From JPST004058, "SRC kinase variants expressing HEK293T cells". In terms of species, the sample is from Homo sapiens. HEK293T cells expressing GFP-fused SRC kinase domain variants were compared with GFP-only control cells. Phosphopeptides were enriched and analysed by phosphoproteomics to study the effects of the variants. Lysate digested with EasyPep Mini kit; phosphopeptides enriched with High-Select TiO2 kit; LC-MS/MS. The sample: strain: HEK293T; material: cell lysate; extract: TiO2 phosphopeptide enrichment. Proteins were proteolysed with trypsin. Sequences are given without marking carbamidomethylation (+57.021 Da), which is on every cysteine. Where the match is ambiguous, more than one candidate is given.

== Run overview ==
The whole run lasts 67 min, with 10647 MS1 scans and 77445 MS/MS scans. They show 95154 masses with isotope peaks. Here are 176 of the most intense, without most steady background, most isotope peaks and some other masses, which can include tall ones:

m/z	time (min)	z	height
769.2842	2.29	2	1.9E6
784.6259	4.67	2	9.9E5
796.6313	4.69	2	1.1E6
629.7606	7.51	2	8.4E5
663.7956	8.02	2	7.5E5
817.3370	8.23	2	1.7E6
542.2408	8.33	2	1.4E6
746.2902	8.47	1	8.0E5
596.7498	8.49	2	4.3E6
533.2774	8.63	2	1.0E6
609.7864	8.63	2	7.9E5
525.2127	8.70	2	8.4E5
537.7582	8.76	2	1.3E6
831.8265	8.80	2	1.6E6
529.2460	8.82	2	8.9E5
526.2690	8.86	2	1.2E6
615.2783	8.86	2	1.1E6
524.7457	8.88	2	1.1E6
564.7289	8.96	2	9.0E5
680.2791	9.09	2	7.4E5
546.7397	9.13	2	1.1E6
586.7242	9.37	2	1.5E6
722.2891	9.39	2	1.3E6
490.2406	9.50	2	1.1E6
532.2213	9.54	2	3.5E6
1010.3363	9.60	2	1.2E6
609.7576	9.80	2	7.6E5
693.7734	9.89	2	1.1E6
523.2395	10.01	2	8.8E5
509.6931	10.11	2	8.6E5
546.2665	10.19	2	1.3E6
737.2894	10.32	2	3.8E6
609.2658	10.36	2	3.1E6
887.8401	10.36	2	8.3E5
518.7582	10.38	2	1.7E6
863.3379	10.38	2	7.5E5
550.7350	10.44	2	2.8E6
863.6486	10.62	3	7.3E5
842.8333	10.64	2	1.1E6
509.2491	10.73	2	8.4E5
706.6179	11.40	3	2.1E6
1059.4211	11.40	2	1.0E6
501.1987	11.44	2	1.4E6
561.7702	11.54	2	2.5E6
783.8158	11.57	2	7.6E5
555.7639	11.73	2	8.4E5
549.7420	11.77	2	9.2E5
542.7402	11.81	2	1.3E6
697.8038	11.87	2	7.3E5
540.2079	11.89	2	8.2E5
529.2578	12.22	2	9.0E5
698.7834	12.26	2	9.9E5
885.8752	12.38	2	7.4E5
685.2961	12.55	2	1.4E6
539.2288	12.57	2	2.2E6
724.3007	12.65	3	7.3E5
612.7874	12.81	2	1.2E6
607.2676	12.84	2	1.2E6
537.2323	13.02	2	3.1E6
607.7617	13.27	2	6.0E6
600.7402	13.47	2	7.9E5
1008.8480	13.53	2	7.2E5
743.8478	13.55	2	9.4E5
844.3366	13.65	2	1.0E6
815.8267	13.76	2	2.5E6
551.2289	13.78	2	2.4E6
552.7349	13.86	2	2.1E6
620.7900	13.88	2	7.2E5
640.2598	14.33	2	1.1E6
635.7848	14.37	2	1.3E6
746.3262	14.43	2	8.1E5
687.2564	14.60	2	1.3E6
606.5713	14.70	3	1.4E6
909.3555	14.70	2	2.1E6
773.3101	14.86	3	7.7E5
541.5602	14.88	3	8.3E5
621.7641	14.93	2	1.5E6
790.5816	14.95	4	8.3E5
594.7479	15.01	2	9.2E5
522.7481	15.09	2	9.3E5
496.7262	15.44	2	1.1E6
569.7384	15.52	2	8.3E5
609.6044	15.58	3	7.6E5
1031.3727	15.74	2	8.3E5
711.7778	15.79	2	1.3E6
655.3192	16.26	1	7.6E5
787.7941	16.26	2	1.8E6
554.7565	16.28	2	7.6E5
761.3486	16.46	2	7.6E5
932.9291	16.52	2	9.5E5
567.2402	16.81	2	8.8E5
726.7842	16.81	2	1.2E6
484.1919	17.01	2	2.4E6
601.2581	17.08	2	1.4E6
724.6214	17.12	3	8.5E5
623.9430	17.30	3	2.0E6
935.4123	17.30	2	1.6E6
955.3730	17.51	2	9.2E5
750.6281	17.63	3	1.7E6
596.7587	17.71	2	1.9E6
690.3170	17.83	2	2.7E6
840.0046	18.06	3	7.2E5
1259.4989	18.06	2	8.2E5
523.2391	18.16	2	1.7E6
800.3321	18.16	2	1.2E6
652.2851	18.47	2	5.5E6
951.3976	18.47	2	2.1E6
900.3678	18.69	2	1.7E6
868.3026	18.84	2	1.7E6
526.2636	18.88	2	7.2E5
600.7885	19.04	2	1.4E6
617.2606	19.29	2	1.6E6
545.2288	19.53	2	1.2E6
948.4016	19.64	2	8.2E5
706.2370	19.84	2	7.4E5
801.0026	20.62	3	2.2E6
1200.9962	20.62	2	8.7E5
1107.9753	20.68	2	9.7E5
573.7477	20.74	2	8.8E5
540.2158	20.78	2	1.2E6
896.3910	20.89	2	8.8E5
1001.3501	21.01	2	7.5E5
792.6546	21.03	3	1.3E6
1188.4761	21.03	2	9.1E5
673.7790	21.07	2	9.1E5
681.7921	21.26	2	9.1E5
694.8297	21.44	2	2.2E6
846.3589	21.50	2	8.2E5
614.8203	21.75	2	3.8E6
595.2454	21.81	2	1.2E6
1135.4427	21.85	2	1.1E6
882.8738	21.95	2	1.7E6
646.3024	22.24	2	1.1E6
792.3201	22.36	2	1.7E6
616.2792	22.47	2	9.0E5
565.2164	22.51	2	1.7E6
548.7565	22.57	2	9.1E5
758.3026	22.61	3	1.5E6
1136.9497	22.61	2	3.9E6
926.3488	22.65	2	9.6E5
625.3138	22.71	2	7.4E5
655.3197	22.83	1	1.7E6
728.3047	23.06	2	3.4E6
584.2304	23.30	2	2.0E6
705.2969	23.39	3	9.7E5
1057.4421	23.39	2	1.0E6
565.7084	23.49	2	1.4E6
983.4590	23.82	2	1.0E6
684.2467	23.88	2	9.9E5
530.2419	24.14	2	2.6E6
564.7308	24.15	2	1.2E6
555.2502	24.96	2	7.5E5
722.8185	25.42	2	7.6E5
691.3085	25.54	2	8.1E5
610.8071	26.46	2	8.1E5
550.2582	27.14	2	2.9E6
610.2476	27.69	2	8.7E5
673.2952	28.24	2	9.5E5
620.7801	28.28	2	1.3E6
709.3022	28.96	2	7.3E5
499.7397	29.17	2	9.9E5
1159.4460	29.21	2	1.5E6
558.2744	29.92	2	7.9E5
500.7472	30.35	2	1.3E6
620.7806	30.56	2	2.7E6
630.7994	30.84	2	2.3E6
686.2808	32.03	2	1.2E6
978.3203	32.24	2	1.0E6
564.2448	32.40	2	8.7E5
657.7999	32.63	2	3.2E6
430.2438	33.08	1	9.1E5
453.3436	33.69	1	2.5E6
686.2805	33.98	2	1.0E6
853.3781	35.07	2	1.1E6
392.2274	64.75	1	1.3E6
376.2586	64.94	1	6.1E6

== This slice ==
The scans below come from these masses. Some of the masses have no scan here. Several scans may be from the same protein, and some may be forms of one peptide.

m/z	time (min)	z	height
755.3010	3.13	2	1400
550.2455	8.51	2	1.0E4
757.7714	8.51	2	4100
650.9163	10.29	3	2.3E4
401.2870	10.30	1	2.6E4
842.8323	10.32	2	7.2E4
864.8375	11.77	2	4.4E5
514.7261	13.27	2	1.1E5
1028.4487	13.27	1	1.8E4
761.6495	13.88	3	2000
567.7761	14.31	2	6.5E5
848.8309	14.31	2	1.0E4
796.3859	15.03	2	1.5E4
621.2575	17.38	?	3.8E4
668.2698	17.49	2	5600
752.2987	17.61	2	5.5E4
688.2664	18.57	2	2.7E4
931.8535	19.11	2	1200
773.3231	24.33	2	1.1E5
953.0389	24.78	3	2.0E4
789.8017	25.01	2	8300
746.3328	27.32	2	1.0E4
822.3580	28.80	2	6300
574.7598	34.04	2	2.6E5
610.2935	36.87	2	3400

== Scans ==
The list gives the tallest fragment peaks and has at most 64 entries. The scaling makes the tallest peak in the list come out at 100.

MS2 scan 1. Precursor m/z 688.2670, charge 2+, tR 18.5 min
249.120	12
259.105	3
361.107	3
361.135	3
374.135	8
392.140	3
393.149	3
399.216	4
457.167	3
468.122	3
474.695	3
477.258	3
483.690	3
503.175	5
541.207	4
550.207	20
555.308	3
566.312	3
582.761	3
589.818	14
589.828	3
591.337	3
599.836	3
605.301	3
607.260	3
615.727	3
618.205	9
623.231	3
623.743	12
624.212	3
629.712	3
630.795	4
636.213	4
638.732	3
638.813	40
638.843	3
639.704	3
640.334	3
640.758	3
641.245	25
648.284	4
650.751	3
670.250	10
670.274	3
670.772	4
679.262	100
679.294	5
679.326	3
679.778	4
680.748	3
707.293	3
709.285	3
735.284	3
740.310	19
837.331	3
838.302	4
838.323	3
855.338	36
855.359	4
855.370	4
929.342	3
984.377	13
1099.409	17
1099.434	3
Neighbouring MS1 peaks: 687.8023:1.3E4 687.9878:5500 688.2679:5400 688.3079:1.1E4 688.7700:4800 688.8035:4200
Candidates, best first: {"EFDEDVY[Phospho]NHK": "99%"}
Source protein: Elongator complex protein 4 (ELP4, Q96EB1)
Ions assigned: a2 (249.12), b2-H2O (259.11), b3-H2O (374.14), b3 (392.14), y7-H2O++ (483.69), b4-H2O (503.18), y8-H2O++ (541.21), y8++ (550.21), b5-H2O (618.21), y4-H2O (623.23), y9++ (623.74), y4-NH3 (624.21), b5 (636.21), y4 (641.25), p-H2O++ (679.26), b6 (735.28), y5 (740.31), y6-H2O (837.33), y6-NH3 (838.32), y6 (855.34), y7 (984.38), y8 (1099.41)

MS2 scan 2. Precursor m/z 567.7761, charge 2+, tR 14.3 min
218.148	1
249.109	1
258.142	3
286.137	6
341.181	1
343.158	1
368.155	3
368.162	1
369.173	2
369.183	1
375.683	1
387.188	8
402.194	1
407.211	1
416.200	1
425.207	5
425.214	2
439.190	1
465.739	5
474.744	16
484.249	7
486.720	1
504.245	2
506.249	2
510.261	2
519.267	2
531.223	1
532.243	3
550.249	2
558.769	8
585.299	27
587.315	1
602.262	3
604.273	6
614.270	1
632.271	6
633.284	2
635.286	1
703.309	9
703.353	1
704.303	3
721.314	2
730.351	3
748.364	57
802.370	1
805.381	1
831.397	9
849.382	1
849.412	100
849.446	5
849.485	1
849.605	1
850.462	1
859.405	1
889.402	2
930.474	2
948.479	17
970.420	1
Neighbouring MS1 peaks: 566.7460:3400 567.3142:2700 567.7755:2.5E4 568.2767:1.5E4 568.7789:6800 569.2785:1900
Candidates, best first: {"DAVTYTEHAK": "99%"}
Source protein: Histone H4 (H4C1, P62805)
Ions assigned: y2 (218.15), a3 (258.14), b3 (286.14), int. TEH (368.16), b4-H2O (369.17), b4 (387.19), y7-H2O++ (416.20), y7++ (425.21), y8-H2O++ (465.74), y8++ (474.74), y4 (484.25), y9++ (510.26), int. YTEH (531.22), b5-H2O (532.24), b5 (550.25), p-H2O++ (558.77), y5 (585.30), b6-H2O (633.28), y6-H2O (730.35), y6 (748.36), y7-H2O (831.40), y7 (849.41), y8-H2O (930.47), y8 (948.48), b9-H2O (970.42)

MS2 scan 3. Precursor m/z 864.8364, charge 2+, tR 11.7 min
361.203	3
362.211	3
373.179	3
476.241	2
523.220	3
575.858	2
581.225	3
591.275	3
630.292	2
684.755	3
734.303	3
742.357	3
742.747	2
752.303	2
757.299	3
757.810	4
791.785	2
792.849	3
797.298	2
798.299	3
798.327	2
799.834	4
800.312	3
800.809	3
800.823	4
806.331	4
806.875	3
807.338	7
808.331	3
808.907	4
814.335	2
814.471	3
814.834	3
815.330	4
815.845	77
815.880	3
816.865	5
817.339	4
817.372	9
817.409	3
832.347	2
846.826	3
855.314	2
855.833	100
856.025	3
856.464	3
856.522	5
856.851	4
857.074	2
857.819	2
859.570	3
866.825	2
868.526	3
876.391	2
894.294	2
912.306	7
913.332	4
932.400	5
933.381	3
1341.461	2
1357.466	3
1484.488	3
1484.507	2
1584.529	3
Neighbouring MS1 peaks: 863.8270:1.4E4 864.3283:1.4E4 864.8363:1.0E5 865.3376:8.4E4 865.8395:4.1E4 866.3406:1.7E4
Candidates, best first: {"ESRQES[Phospho]DPEDDDVK": "98%"}
Source protein: Pinin (PNN, Q9H307)
Ions assigned: y3 (361.20), b3 (373.18), y4 (476.24), y5 (591.28), b5 (630.29), b13++ (791.79), b6 (797.30), y13++ (800.31), y13++ iso1 (800.81), b7-H3PO4 (814.34), p-H3PO4++ (815.85), y7 (817.37), p-H2O++ (855.83), b7-H2O (894.29), b7 (912.31), y8 (932.40)

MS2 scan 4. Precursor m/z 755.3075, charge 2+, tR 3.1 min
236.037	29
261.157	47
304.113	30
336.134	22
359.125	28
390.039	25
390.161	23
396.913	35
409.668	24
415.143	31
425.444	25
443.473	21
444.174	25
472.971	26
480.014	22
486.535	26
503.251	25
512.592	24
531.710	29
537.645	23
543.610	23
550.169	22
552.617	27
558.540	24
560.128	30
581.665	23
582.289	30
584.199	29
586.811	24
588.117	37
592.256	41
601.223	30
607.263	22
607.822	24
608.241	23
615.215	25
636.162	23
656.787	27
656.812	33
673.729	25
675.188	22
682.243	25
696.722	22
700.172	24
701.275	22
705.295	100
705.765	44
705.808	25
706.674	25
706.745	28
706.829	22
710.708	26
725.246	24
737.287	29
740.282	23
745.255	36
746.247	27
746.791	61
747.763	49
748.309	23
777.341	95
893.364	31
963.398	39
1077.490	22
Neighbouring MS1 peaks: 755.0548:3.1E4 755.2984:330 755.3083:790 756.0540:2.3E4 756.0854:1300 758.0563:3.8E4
Candidates, best first: {"DTSENADGQSDENK": "90%"}
Source protein: Matrin-3 (MATR3, P43243)
Ions assigned: y2 (261.16), b3 (304.11), b4-H2O (415.14), y5 (592.26), p-NH3++ (746.79), y7 (777.34), y9 (963.40)

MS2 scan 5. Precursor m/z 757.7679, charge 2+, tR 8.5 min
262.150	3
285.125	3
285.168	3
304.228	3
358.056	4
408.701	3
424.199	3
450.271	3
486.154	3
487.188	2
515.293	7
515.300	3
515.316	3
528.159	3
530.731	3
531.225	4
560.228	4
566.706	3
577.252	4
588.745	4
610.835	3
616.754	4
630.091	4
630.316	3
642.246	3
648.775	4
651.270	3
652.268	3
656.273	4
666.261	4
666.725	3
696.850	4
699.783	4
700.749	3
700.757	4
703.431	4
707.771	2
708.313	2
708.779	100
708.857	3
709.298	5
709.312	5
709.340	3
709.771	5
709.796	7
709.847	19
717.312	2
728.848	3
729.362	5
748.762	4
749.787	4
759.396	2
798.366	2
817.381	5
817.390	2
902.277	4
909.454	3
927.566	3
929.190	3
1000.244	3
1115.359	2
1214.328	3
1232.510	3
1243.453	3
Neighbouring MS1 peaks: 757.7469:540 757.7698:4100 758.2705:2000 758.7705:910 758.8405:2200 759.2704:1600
Candidates, best first: {"DS[Phospho]GDEDGEDPDKR": "70%", "something else": "30%"}
Source protein: Histone deacetylase 2 (HDAC2, Q92769), if the peptide is right
Ions assigned: y7++ (408.70), b5-H3PO4 (486.15), y4 (515.29), y9++ (530.73), y11++ (616.75), y5 (630.32), y12-H3PO4++ (651.27), p-H3PO4++ (708.78), p-H2O++ (748.76), y7-H2O (798.37), b9-H3PO4 (902.28), b9 (1000.24), y11 (1232.51)

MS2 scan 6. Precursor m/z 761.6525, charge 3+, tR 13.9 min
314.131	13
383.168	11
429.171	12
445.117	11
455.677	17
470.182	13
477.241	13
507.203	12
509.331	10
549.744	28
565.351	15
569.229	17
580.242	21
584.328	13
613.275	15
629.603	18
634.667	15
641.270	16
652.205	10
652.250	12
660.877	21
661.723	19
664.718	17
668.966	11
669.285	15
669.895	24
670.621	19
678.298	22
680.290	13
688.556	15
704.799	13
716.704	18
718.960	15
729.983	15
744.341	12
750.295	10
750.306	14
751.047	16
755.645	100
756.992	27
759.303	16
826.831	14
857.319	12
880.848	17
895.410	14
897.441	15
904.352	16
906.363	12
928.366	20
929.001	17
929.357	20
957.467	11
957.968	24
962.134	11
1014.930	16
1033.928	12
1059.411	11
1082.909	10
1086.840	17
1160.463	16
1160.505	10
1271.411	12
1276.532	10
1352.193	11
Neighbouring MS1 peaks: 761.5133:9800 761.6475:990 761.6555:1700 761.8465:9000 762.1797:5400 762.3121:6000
Candidates, best first: {"ESGHGNSVCPVTSNY[Phospho]HSSQR": "85%", "something else": "15%"}
Source protein: Sentrin-specific protease 2 (SENP2, Q9HC62)
Ions assigned: y6++ (429.17), int. SNY[Phospho] (445.12), b9-H2O++ (455.68), y4 (477.24), b12++ (613.28), y11-H2O++ (669.29), y17+++ (670.62), y11++ (678.30), b14-H2O++ (704.80), b8-H2O (750.31), p-H2O+++ (755.65), y6 (857.32), b9 (928.37), y18++ (1033.93)

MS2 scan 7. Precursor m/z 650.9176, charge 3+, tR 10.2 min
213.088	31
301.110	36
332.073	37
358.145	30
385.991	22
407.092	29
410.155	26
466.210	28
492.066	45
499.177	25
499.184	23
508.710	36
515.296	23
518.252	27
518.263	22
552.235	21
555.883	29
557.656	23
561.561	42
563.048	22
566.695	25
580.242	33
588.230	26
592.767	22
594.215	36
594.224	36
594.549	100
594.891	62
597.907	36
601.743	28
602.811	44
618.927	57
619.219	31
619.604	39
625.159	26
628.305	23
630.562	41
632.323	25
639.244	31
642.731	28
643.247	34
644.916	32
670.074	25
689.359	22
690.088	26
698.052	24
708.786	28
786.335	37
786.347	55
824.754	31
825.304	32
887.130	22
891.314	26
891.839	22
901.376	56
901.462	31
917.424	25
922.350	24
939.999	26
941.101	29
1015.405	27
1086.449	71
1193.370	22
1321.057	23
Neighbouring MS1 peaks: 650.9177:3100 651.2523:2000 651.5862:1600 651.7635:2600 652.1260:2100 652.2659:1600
Candidates, best first: {"AVHEDS[Phospho]GDEDGEDPDKR": "55%", "something else": "45%"}
Source protein: Histone deacetylase 2 (HDAC2, Q92769), if the peptide is right
Ions assigned: y8++ (466.21), y4 (515.30), b5 (552.24), y15+++ (594.22), p-H2O+++ (644.92), y13-H3PO4++ (708.79), b15++ (824.75), b9-H3PO4 (922.35)

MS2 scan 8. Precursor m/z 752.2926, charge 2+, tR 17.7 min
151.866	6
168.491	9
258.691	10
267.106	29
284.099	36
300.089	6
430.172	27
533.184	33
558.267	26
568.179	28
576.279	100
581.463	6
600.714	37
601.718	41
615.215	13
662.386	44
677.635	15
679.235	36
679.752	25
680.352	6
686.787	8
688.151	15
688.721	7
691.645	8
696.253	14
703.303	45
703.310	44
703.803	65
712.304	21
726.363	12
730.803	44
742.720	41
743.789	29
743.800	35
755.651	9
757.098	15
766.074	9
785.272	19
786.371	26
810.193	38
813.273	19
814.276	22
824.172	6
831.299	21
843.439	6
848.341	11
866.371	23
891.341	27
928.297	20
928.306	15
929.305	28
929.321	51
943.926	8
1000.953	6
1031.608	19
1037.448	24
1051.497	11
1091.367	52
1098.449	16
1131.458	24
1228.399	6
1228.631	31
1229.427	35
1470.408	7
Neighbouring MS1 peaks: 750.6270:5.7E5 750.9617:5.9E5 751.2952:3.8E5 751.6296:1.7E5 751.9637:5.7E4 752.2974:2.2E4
Candidates, best first: {"Y[Phospho]GY[Phospho]RLDYHEK": "95%"}
Source protein: Ribosome biogenesis protein NSA2 homolog (NSA2, O95478)
Ions assigned: int. YHE (430.17), y4-H2O (558.27), y4 (576.28), b9++ (679.24), p-H3PO4++ (703.30), p-H3PO4++ iso1 (703.80), p-NH3++ (743.79), a5 (785.27), y6-H2O (786.37), b5 (813.27), b6 (928.30), b7 (1091.37), b8 (1228.40)

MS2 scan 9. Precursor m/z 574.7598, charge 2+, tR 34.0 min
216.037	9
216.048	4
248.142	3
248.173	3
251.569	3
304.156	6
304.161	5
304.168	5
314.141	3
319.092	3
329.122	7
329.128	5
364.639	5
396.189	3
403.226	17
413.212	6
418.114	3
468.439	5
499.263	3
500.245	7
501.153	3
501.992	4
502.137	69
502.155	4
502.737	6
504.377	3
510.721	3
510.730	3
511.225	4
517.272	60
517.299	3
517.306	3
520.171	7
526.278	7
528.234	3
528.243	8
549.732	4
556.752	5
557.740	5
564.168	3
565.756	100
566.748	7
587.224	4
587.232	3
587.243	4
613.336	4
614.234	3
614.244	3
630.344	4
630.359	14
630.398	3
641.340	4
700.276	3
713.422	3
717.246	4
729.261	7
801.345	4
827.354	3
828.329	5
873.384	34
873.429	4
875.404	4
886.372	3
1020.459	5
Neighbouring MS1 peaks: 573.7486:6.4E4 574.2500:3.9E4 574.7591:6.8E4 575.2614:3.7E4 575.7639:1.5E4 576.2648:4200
Candidates, best first: {"QFY[Phospho]INVER": "99%"}
Source protein: Eukaryotic initiation factor 4A-I (EIF4A1, P60842) (or a close relative)
Ions assigned: a2 (248.14), y2 (304.16), y3 (403.23), y4-H2O (499.26), y4-NH3 (500.25), b3-H2O (501.15), b3-NH3 (502.14), y7++ (510.73), y4 (517.27), p-H2O++ (565.76), y5-NH3 (613.34), b4-H2O (614.23), y5 (630.36), b5-NH3 (729.26), b6-H2O (827.35), b6-NH3 (828.33), y6 (873.38), y7 (1020.46)

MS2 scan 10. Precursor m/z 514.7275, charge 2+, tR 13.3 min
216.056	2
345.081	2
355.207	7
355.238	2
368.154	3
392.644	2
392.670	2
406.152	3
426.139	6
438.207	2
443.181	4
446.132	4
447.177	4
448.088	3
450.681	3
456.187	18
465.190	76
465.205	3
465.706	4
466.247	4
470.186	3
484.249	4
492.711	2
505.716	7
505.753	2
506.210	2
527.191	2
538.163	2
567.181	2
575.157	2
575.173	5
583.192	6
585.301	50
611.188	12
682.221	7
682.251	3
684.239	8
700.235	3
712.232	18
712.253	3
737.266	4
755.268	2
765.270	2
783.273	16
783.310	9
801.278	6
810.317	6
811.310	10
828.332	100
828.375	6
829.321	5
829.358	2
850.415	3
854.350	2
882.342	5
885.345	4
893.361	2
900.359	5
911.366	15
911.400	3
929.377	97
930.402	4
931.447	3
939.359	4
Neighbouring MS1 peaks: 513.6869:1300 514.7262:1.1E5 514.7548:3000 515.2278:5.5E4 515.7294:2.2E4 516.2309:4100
Candidates, best first: {"VTY[Phospho]TEHAK": "99%"}
Source protein: Histone H4 (H4C1, P62805)
Ions assigned: y3 (355.21), int. TEH (368.15), b6++ (406.15), b3-H2O (426.14), int. TY[Phospho]T (446.13), y7-H2O++ (456.19), y7++ (465.19), y4-H2O (466.25), y4 (484.25), p-H2O++ (505.72), p-NH3++ (506.21), b4-H2O (527.19), int. TY[Phospho]TE (575.17), y5 (585.30), int. Y[Phospho]TEH (611.19), a6 (783.31), y6-H2O (810.32), b6 (811.31), y6 (828.33), a7 (854.35), b7 (882.34), y7-H2O (911.37), y7 (929.38)

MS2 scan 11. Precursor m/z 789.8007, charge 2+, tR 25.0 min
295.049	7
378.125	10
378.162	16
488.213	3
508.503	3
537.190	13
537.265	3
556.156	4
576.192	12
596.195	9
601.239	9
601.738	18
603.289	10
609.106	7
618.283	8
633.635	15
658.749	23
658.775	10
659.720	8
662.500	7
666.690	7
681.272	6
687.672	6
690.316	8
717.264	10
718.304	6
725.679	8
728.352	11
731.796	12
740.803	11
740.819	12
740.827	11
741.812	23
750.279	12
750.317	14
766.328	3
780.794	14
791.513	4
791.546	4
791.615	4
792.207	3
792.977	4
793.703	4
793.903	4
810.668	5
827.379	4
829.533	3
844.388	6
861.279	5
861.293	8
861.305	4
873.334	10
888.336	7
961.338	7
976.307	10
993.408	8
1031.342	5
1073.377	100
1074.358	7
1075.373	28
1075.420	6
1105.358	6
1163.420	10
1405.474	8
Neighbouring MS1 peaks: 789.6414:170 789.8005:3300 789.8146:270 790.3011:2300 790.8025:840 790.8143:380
Candidates, best first: {"FDDKPDY[Phospho]SY[Phospho]LR": "99%"}
Source protein: Casein kinase I isoform epsilon (CSNK1E, P49674) (or a close relative)
Ions assigned: b3 (378.13), b4-H2O (488.21), y7++ (537.19), y8++ (601.24), b5 (603.29), y9++ (658.75), b6 (718.30), p-H3PO4++ (740.80), p-H2O++ (780.79), y5 (861.29), b7 (961.34), y6 (976.31), b8-NH3 (1031.34), y7 (1073.38)

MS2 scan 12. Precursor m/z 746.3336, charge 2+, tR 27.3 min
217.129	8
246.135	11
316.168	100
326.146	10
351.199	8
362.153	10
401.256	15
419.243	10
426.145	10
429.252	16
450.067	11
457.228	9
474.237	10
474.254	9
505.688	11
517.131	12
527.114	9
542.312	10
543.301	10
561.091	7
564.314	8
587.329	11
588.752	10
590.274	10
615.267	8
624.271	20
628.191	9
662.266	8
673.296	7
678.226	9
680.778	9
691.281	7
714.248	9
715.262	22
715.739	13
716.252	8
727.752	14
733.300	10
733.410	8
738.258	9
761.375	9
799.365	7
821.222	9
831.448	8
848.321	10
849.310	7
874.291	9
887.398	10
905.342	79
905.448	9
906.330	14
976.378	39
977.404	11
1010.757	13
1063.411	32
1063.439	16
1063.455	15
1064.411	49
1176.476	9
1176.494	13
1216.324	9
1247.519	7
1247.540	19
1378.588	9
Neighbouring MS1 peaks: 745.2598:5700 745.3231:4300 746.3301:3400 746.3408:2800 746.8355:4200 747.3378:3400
Candidates, best first: {"IMAISAGDAY[Phospho]ASNK": "99%"}
Source protein: Plakophilin-2 (PKP2, Q99959)
Ions assigned: b3 (316.17), a4 (401.26), b4 (429.25), b6 (587.33), y11++ (588.75), y12-H2O++ (615.27), y12++ (624.27), y5 (662.27), y13-H2O++ (680.78), y6-NH3 (716.25), y6 (733.30), y7 (848.32), y8 (905.34), y9 (976.38), y10 (1063.41), y11 (1176.49), y12 (1247.54), y13 (1378.59)

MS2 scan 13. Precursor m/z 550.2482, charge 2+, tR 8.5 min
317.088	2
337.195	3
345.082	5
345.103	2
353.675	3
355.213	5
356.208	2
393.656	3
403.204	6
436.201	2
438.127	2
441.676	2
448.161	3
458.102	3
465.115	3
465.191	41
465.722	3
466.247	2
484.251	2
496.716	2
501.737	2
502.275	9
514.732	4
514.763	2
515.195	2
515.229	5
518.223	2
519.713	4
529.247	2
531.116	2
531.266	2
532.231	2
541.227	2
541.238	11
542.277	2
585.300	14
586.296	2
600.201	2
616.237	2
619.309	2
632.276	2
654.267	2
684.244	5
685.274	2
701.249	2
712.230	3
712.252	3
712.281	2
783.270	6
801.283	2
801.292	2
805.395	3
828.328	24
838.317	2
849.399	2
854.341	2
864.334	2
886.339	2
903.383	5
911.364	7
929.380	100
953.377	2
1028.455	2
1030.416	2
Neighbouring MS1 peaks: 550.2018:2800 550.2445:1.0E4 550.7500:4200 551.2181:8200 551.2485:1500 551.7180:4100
Against scan 10, the neutral mass is about 71.04 Da heavier. Shared peaks include scan 10's y3, y4, y5, y6, y7 and y7++. Shifted by that mass, divided by the ion's charge: scan 10's b6++ to 441.68 (b7++ here), b7 to 953.38 (b8 here).
Candidates, best first: {"AVTY[Phospho]TEHAK": "99%"}
Source protein: Histone H4 (H4C1, P62805)
Ions assigned: y3 (355.21), b7++ (441.68), y7++ (465.19), y4-H2O (466.25), y4 (484.25), y8++ (514.73), b4 (515.20), p-H2O++ (541.24), y5 (585.30), b5 (616.24), y6 (828.33), b7-H2O (864.33), y7-H2O (911.36), y7 (929.38), b8 (953.38), y8 (1028.46)

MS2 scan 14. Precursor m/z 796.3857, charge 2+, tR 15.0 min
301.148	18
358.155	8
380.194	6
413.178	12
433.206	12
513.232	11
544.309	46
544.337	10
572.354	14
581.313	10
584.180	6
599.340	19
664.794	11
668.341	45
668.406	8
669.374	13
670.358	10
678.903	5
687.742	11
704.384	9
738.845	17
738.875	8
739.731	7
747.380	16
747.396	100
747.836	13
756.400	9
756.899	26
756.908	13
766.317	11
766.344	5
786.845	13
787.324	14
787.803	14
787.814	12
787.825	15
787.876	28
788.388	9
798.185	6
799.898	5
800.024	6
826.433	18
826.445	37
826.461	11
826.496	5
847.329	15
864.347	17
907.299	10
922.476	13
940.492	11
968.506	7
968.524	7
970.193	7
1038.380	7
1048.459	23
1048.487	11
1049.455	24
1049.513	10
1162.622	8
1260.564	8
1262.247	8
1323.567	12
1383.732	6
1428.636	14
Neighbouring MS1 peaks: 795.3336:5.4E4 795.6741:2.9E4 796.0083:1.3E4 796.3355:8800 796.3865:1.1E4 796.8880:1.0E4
Candidates, best first: no peptide assigned

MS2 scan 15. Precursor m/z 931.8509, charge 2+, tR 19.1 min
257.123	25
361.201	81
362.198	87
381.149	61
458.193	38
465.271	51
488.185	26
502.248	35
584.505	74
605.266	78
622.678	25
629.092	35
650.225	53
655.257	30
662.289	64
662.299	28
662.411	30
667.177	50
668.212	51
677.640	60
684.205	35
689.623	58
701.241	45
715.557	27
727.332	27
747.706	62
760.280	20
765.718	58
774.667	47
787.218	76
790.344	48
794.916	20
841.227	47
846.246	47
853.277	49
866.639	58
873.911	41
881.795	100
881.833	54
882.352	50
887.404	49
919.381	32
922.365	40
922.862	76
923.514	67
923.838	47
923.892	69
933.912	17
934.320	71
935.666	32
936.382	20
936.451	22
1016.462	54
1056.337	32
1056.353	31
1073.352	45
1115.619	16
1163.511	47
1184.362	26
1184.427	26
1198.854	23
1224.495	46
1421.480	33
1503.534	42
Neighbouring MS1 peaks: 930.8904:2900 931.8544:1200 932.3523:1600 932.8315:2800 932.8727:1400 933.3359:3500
Candidates, best first: {"QQSNY[Phospho]QDEQGEDWR": "90%", "QQS[Phospho]NYQDEQGEDWR": "5%"}
Source protein: Centrosomal protein of 128 kDa (CEP128, Q6ZU80)
Ions assigned for the first candidate: b2 (257.12), y2 (361.20), b4 (458.19), y4 (605.27), y5 (662.29), b5-NH3 (684.21), b5 (701.24), y11++ (760.28), y6 (790.34), y7 (919.38), p-H2O++ (922.86), b8-NH3 (1056.34), b8 (1073.35)

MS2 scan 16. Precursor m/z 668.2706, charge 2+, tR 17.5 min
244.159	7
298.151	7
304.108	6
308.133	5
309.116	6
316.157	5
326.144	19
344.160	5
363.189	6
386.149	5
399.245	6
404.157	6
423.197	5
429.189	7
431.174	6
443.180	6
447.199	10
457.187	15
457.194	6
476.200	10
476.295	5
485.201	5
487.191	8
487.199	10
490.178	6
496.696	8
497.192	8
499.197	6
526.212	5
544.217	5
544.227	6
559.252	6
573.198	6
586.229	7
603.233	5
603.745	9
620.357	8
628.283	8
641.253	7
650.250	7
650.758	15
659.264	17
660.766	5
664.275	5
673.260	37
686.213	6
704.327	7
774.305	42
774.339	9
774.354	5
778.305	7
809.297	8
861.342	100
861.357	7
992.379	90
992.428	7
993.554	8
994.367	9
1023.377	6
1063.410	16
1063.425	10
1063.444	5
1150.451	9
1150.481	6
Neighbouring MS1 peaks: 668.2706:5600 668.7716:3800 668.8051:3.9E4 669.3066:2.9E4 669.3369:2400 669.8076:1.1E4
Candidates, best first: {"GAGSAMSTDAY[Phospho]PK": "99%"}
Source protein: Synaptosomal-associated protein 29 (SNAP29, O95721)
Ions assigned: b5-H2O (326.14), b5 (344.16), y7++ (431.17), b6-H2O (457.19), y3 (487.20), y8++ (496.70), b7-H2O (544.22), p-H2O++ (659.26), y5 (673.26), y6 (774.31), b9 (778.31), y7 (861.34), y8 (992.38), y9 (1063.41), y10 (1150.45)

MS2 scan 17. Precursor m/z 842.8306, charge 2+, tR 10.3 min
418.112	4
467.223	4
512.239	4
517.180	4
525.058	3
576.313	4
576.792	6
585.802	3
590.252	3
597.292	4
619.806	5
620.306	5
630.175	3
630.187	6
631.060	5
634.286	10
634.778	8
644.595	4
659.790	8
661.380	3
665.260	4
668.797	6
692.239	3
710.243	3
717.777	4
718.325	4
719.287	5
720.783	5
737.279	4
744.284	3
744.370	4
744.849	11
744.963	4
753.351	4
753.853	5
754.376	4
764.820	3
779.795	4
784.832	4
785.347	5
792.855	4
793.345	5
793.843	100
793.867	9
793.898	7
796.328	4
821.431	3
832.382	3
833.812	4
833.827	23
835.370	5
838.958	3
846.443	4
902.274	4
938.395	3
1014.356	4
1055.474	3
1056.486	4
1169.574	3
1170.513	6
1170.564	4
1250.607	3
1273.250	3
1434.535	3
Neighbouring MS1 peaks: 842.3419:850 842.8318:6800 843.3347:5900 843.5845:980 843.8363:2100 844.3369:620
Candidates, best first: {"SYS[Phospho]PDGKES[Phospho]PSDKK": "65%", "SYS[Phospho]PDGKESPS[Phospho]DKK": "25%"}
Source protein: Matrin-3 (MATR3, P43243)
Ions assigned for the first candidate: b5 (630.18), y11++ (634.29), y12-H3PO4++ (668.80), y12++ (717.78), b13-H3PO4++ (720.78), p-H3PO4++ (793.84), p-H2O++ (833.83), y9 (1055.47), y11-H3PO4 (1169.57), y10 (1170.51), y12 (1434.54)

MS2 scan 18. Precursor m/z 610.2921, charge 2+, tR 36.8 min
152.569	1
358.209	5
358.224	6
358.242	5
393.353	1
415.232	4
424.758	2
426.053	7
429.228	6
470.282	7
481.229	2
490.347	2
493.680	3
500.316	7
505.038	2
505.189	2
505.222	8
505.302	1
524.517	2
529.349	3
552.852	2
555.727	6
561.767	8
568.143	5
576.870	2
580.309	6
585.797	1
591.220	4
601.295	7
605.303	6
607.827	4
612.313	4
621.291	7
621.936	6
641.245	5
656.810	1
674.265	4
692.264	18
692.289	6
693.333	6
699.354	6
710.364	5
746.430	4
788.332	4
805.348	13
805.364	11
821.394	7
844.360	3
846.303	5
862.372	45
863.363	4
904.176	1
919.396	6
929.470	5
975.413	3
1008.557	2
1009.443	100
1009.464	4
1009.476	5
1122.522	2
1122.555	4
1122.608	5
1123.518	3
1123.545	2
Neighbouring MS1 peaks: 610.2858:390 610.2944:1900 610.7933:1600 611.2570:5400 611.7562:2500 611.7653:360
Candidates, best first: {"PIFGLTSNY[Phospho]K": "98%"}
Source protein: Protein IWS1 homolog (IWS1, Q96ST2)
Ions assigned: b3 (358.21), b4 (415.23), y8++ (505.22), y9++ (561.77), y4 (591.22), p-H2O++ (601.30), y5-H2O (674.27), y5 (692.26), y6-NH3 (788.33), y6 (805.35), y7-H2O (844.36), y7 (862.37), y8 (1009.44), y9 (1122.52)

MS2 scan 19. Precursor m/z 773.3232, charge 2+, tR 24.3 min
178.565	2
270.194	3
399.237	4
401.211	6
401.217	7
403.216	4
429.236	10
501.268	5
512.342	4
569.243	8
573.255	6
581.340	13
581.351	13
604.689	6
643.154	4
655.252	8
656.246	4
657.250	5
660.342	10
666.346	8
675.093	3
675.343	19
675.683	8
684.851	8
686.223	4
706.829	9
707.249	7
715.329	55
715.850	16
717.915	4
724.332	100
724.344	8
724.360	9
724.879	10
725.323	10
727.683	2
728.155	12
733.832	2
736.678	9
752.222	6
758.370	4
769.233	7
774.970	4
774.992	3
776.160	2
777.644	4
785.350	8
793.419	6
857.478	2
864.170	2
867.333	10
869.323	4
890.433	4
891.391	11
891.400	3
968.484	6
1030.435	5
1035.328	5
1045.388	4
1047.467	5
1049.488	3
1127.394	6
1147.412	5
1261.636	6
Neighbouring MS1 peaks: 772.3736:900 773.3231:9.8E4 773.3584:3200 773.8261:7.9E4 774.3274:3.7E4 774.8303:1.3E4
Candidates, best first: {"RLEIS[Phospho]PDSS[Phospho]PER": "65%", "RLEIS[Phospho]PDS[Phospho]SPER": "25%"}
Source protein: Plakophilin-2 (PKP2, Q99959)
Ions assigned for the first candidate: b2 (270.19), b3 (399.24), y3 (401.22), b5-H3PO4 (581.34), y5 (655.25), p-H3PO4++ (724.33), b6-H2O (758.37), b7-H3PO4 (793.42), y7 (867.33), b7 (891.40), y9 (1147.41)

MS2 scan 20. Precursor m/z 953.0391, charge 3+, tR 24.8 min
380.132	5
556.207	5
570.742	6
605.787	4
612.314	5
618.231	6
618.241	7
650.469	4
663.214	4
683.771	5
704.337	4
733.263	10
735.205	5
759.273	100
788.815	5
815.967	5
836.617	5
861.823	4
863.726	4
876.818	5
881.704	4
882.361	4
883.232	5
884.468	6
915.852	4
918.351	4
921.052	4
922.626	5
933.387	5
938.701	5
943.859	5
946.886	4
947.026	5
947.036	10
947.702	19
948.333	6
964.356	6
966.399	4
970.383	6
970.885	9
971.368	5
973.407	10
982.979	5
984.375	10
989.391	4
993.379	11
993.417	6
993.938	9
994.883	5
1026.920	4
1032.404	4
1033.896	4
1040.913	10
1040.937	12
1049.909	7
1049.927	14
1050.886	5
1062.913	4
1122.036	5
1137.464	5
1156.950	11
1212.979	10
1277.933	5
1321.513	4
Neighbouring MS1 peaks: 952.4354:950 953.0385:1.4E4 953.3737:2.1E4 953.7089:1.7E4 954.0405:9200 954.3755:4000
Candidates, best first: {"DTSENADGQSDENKDDYTIPDEY[Phospho]R": "90%"}
Source protein: Matrin-3 (MATR3, P43243)
Ions assigned: y5++ (380.13), b6 (618.24), y10++ (683.77), b7 (733.26), y5 (759.27), b9 (918.35), p-H2O+++ (947.04), y15++ (970.38), y15++ iso1 (970.89), y7 (973.41), b18-H2O++ (984.38), b18++ (993.38), b19-H2O++ (1040.91), b19++ (1049.93), y17++ (1062.91), y20++ (1212.98)

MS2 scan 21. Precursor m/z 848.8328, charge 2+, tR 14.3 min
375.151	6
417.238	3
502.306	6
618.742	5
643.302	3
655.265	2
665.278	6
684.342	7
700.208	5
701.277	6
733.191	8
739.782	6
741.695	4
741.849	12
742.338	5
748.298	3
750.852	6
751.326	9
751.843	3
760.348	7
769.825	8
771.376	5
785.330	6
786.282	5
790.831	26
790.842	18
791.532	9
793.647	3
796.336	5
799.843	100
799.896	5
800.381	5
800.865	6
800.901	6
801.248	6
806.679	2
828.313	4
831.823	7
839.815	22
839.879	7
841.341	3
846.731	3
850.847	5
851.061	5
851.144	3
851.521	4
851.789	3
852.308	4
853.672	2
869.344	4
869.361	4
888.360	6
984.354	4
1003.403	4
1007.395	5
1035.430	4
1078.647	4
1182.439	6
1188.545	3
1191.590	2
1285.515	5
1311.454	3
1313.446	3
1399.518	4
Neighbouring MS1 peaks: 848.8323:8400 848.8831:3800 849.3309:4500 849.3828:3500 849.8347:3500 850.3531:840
Candidates, best first: {"KADATS[Phospho]SQDS[Phospho]ELER": "35%", "KADATSS[Phospho]QDS[Phospho]ELER": "30%", "KADAT[Phospho]SSQDS[Phospho]ELER": "25%"}
Source protein: Protein phosphatase EYA3 (EYA3, Q99504)
Ions assigned for the first candidate: y3 (417.24), b7-H3PO4 (643.30), b8-H3PO4 (771.38), p-H3PO4++ (799.84), y6 (828.31), p-H2O++ (839.82), a8 (841.34), b8-NH3 (852.31), b8 (869.34), b9 (984.35), b11-H3PO4 (1182.44), y10 (1311.45), y12-H3PO4 (1399.52)

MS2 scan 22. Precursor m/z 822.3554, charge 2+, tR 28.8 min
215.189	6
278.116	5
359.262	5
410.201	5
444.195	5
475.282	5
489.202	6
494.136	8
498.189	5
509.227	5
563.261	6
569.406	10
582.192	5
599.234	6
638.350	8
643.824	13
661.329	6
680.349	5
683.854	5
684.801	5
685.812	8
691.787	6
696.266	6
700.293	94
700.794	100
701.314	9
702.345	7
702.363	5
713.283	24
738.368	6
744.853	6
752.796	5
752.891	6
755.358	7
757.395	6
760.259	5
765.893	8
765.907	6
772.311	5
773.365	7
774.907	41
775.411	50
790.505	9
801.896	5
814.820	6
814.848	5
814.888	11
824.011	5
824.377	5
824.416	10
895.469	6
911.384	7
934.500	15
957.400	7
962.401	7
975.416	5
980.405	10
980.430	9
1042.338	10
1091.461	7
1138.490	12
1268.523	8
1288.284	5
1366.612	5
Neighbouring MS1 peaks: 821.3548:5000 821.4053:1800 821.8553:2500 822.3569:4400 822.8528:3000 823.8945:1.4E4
Candidates, best first: {"YNVEY[Phospho]QEYLQSK": "80%", "YNVEYQEY[Phospho]LQSK": "5%", "something else": "15%"}
Source protein: AMSH-like protease (STAMBPL1, Q96FJ0)
Ions assigned for the first candidate: b2 (278.12), y4 (475.28), b4-NH3 (489.20), y5 (638.35), p-H3PO4++ (773.37), y7 (895.47), y8 (1138.49), y10 (1366.61)

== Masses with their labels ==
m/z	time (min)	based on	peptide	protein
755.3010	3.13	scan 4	DTSENADGQSDENK	MATR3
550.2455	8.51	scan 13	AVTY[Phospho]TEHAK	H4C1
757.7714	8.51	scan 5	DS[Phospho]GDEDGEDPDKR (uncertain)	HDAC2, if the peptide is right
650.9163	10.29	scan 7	AVHEDS[Phospho]GDEDGEDPDKR (uncertain)	HDAC2, if the peptide is right
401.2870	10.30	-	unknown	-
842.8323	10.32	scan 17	SYS[Phospho]PDGKES[Phospho]PSDKK (site uncertain)	MATR3
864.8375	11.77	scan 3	ESRQES[Phospho]DPEDDDVK	PNN
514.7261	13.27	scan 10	VTY[Phospho]TEHAK	H4C1
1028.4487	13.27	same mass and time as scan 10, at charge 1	VTY[Phospho]TEHAK	H4C1
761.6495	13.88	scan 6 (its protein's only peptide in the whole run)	ESGHGNSVCPVTSNY[Phospho]HSSQR	SENP2 (rests on one peptide)
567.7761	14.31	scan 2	DAVTYTEHAK	H4C1
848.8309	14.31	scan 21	KADATS[Phospho]SQDS[Phospho]ELER (site uncertain)	EYA3
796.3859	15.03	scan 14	unknown	-
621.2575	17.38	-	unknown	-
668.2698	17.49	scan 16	GAGSAMSTDAY[Phospho]PK	SNAP29
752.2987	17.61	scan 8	Y[Phospho]GY[Phospho]RLDYHEK	NSA2
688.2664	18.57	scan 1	EFDEDVY[Phospho]NHK	ELP4
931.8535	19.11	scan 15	QQSNY[Phospho]QDEQGEDWR (site uncertain)	CEP128
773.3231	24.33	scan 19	RLEIS[Phospho]PDSS[Phospho]PER (site uncertain)	PKP2
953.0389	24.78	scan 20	DTSENADGQSDENKDDYTIPDEY[Phospho]R	MATR3
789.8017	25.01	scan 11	FDDKPDY[Phospho]SY[Phospho]LR	CSNK1E (or a close relative)
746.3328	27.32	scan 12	IMAISAGDAY[Phospho]ASNK	PKP2
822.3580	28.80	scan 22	YNVEY[Phospho]QEYLQSK (site uncertain)	STAMBPL1
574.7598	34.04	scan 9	QFY[Phospho]INVER	EIF4A1 (or a close relative)
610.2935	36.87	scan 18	PIFGLTSNY[Phospho]K	IWS1

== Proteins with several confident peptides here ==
- Scans 2, 10 and 13: 3 peptides of Histone H4 (H4C1, P62805). These scans cover residues 69-78 of its 103 residues.
- Scans 4, 17 and 20: 3 peptides of Matrin-3 (MATR3, P43243). These scans cover residues 596-609 and 757-780 of its 847 residues.
- Scans 12 and 19: 2 peptides of Plakophilin-2 (PKP2, Q99959). These scans cover residues 147-158 and 822-835 of its 881 residues.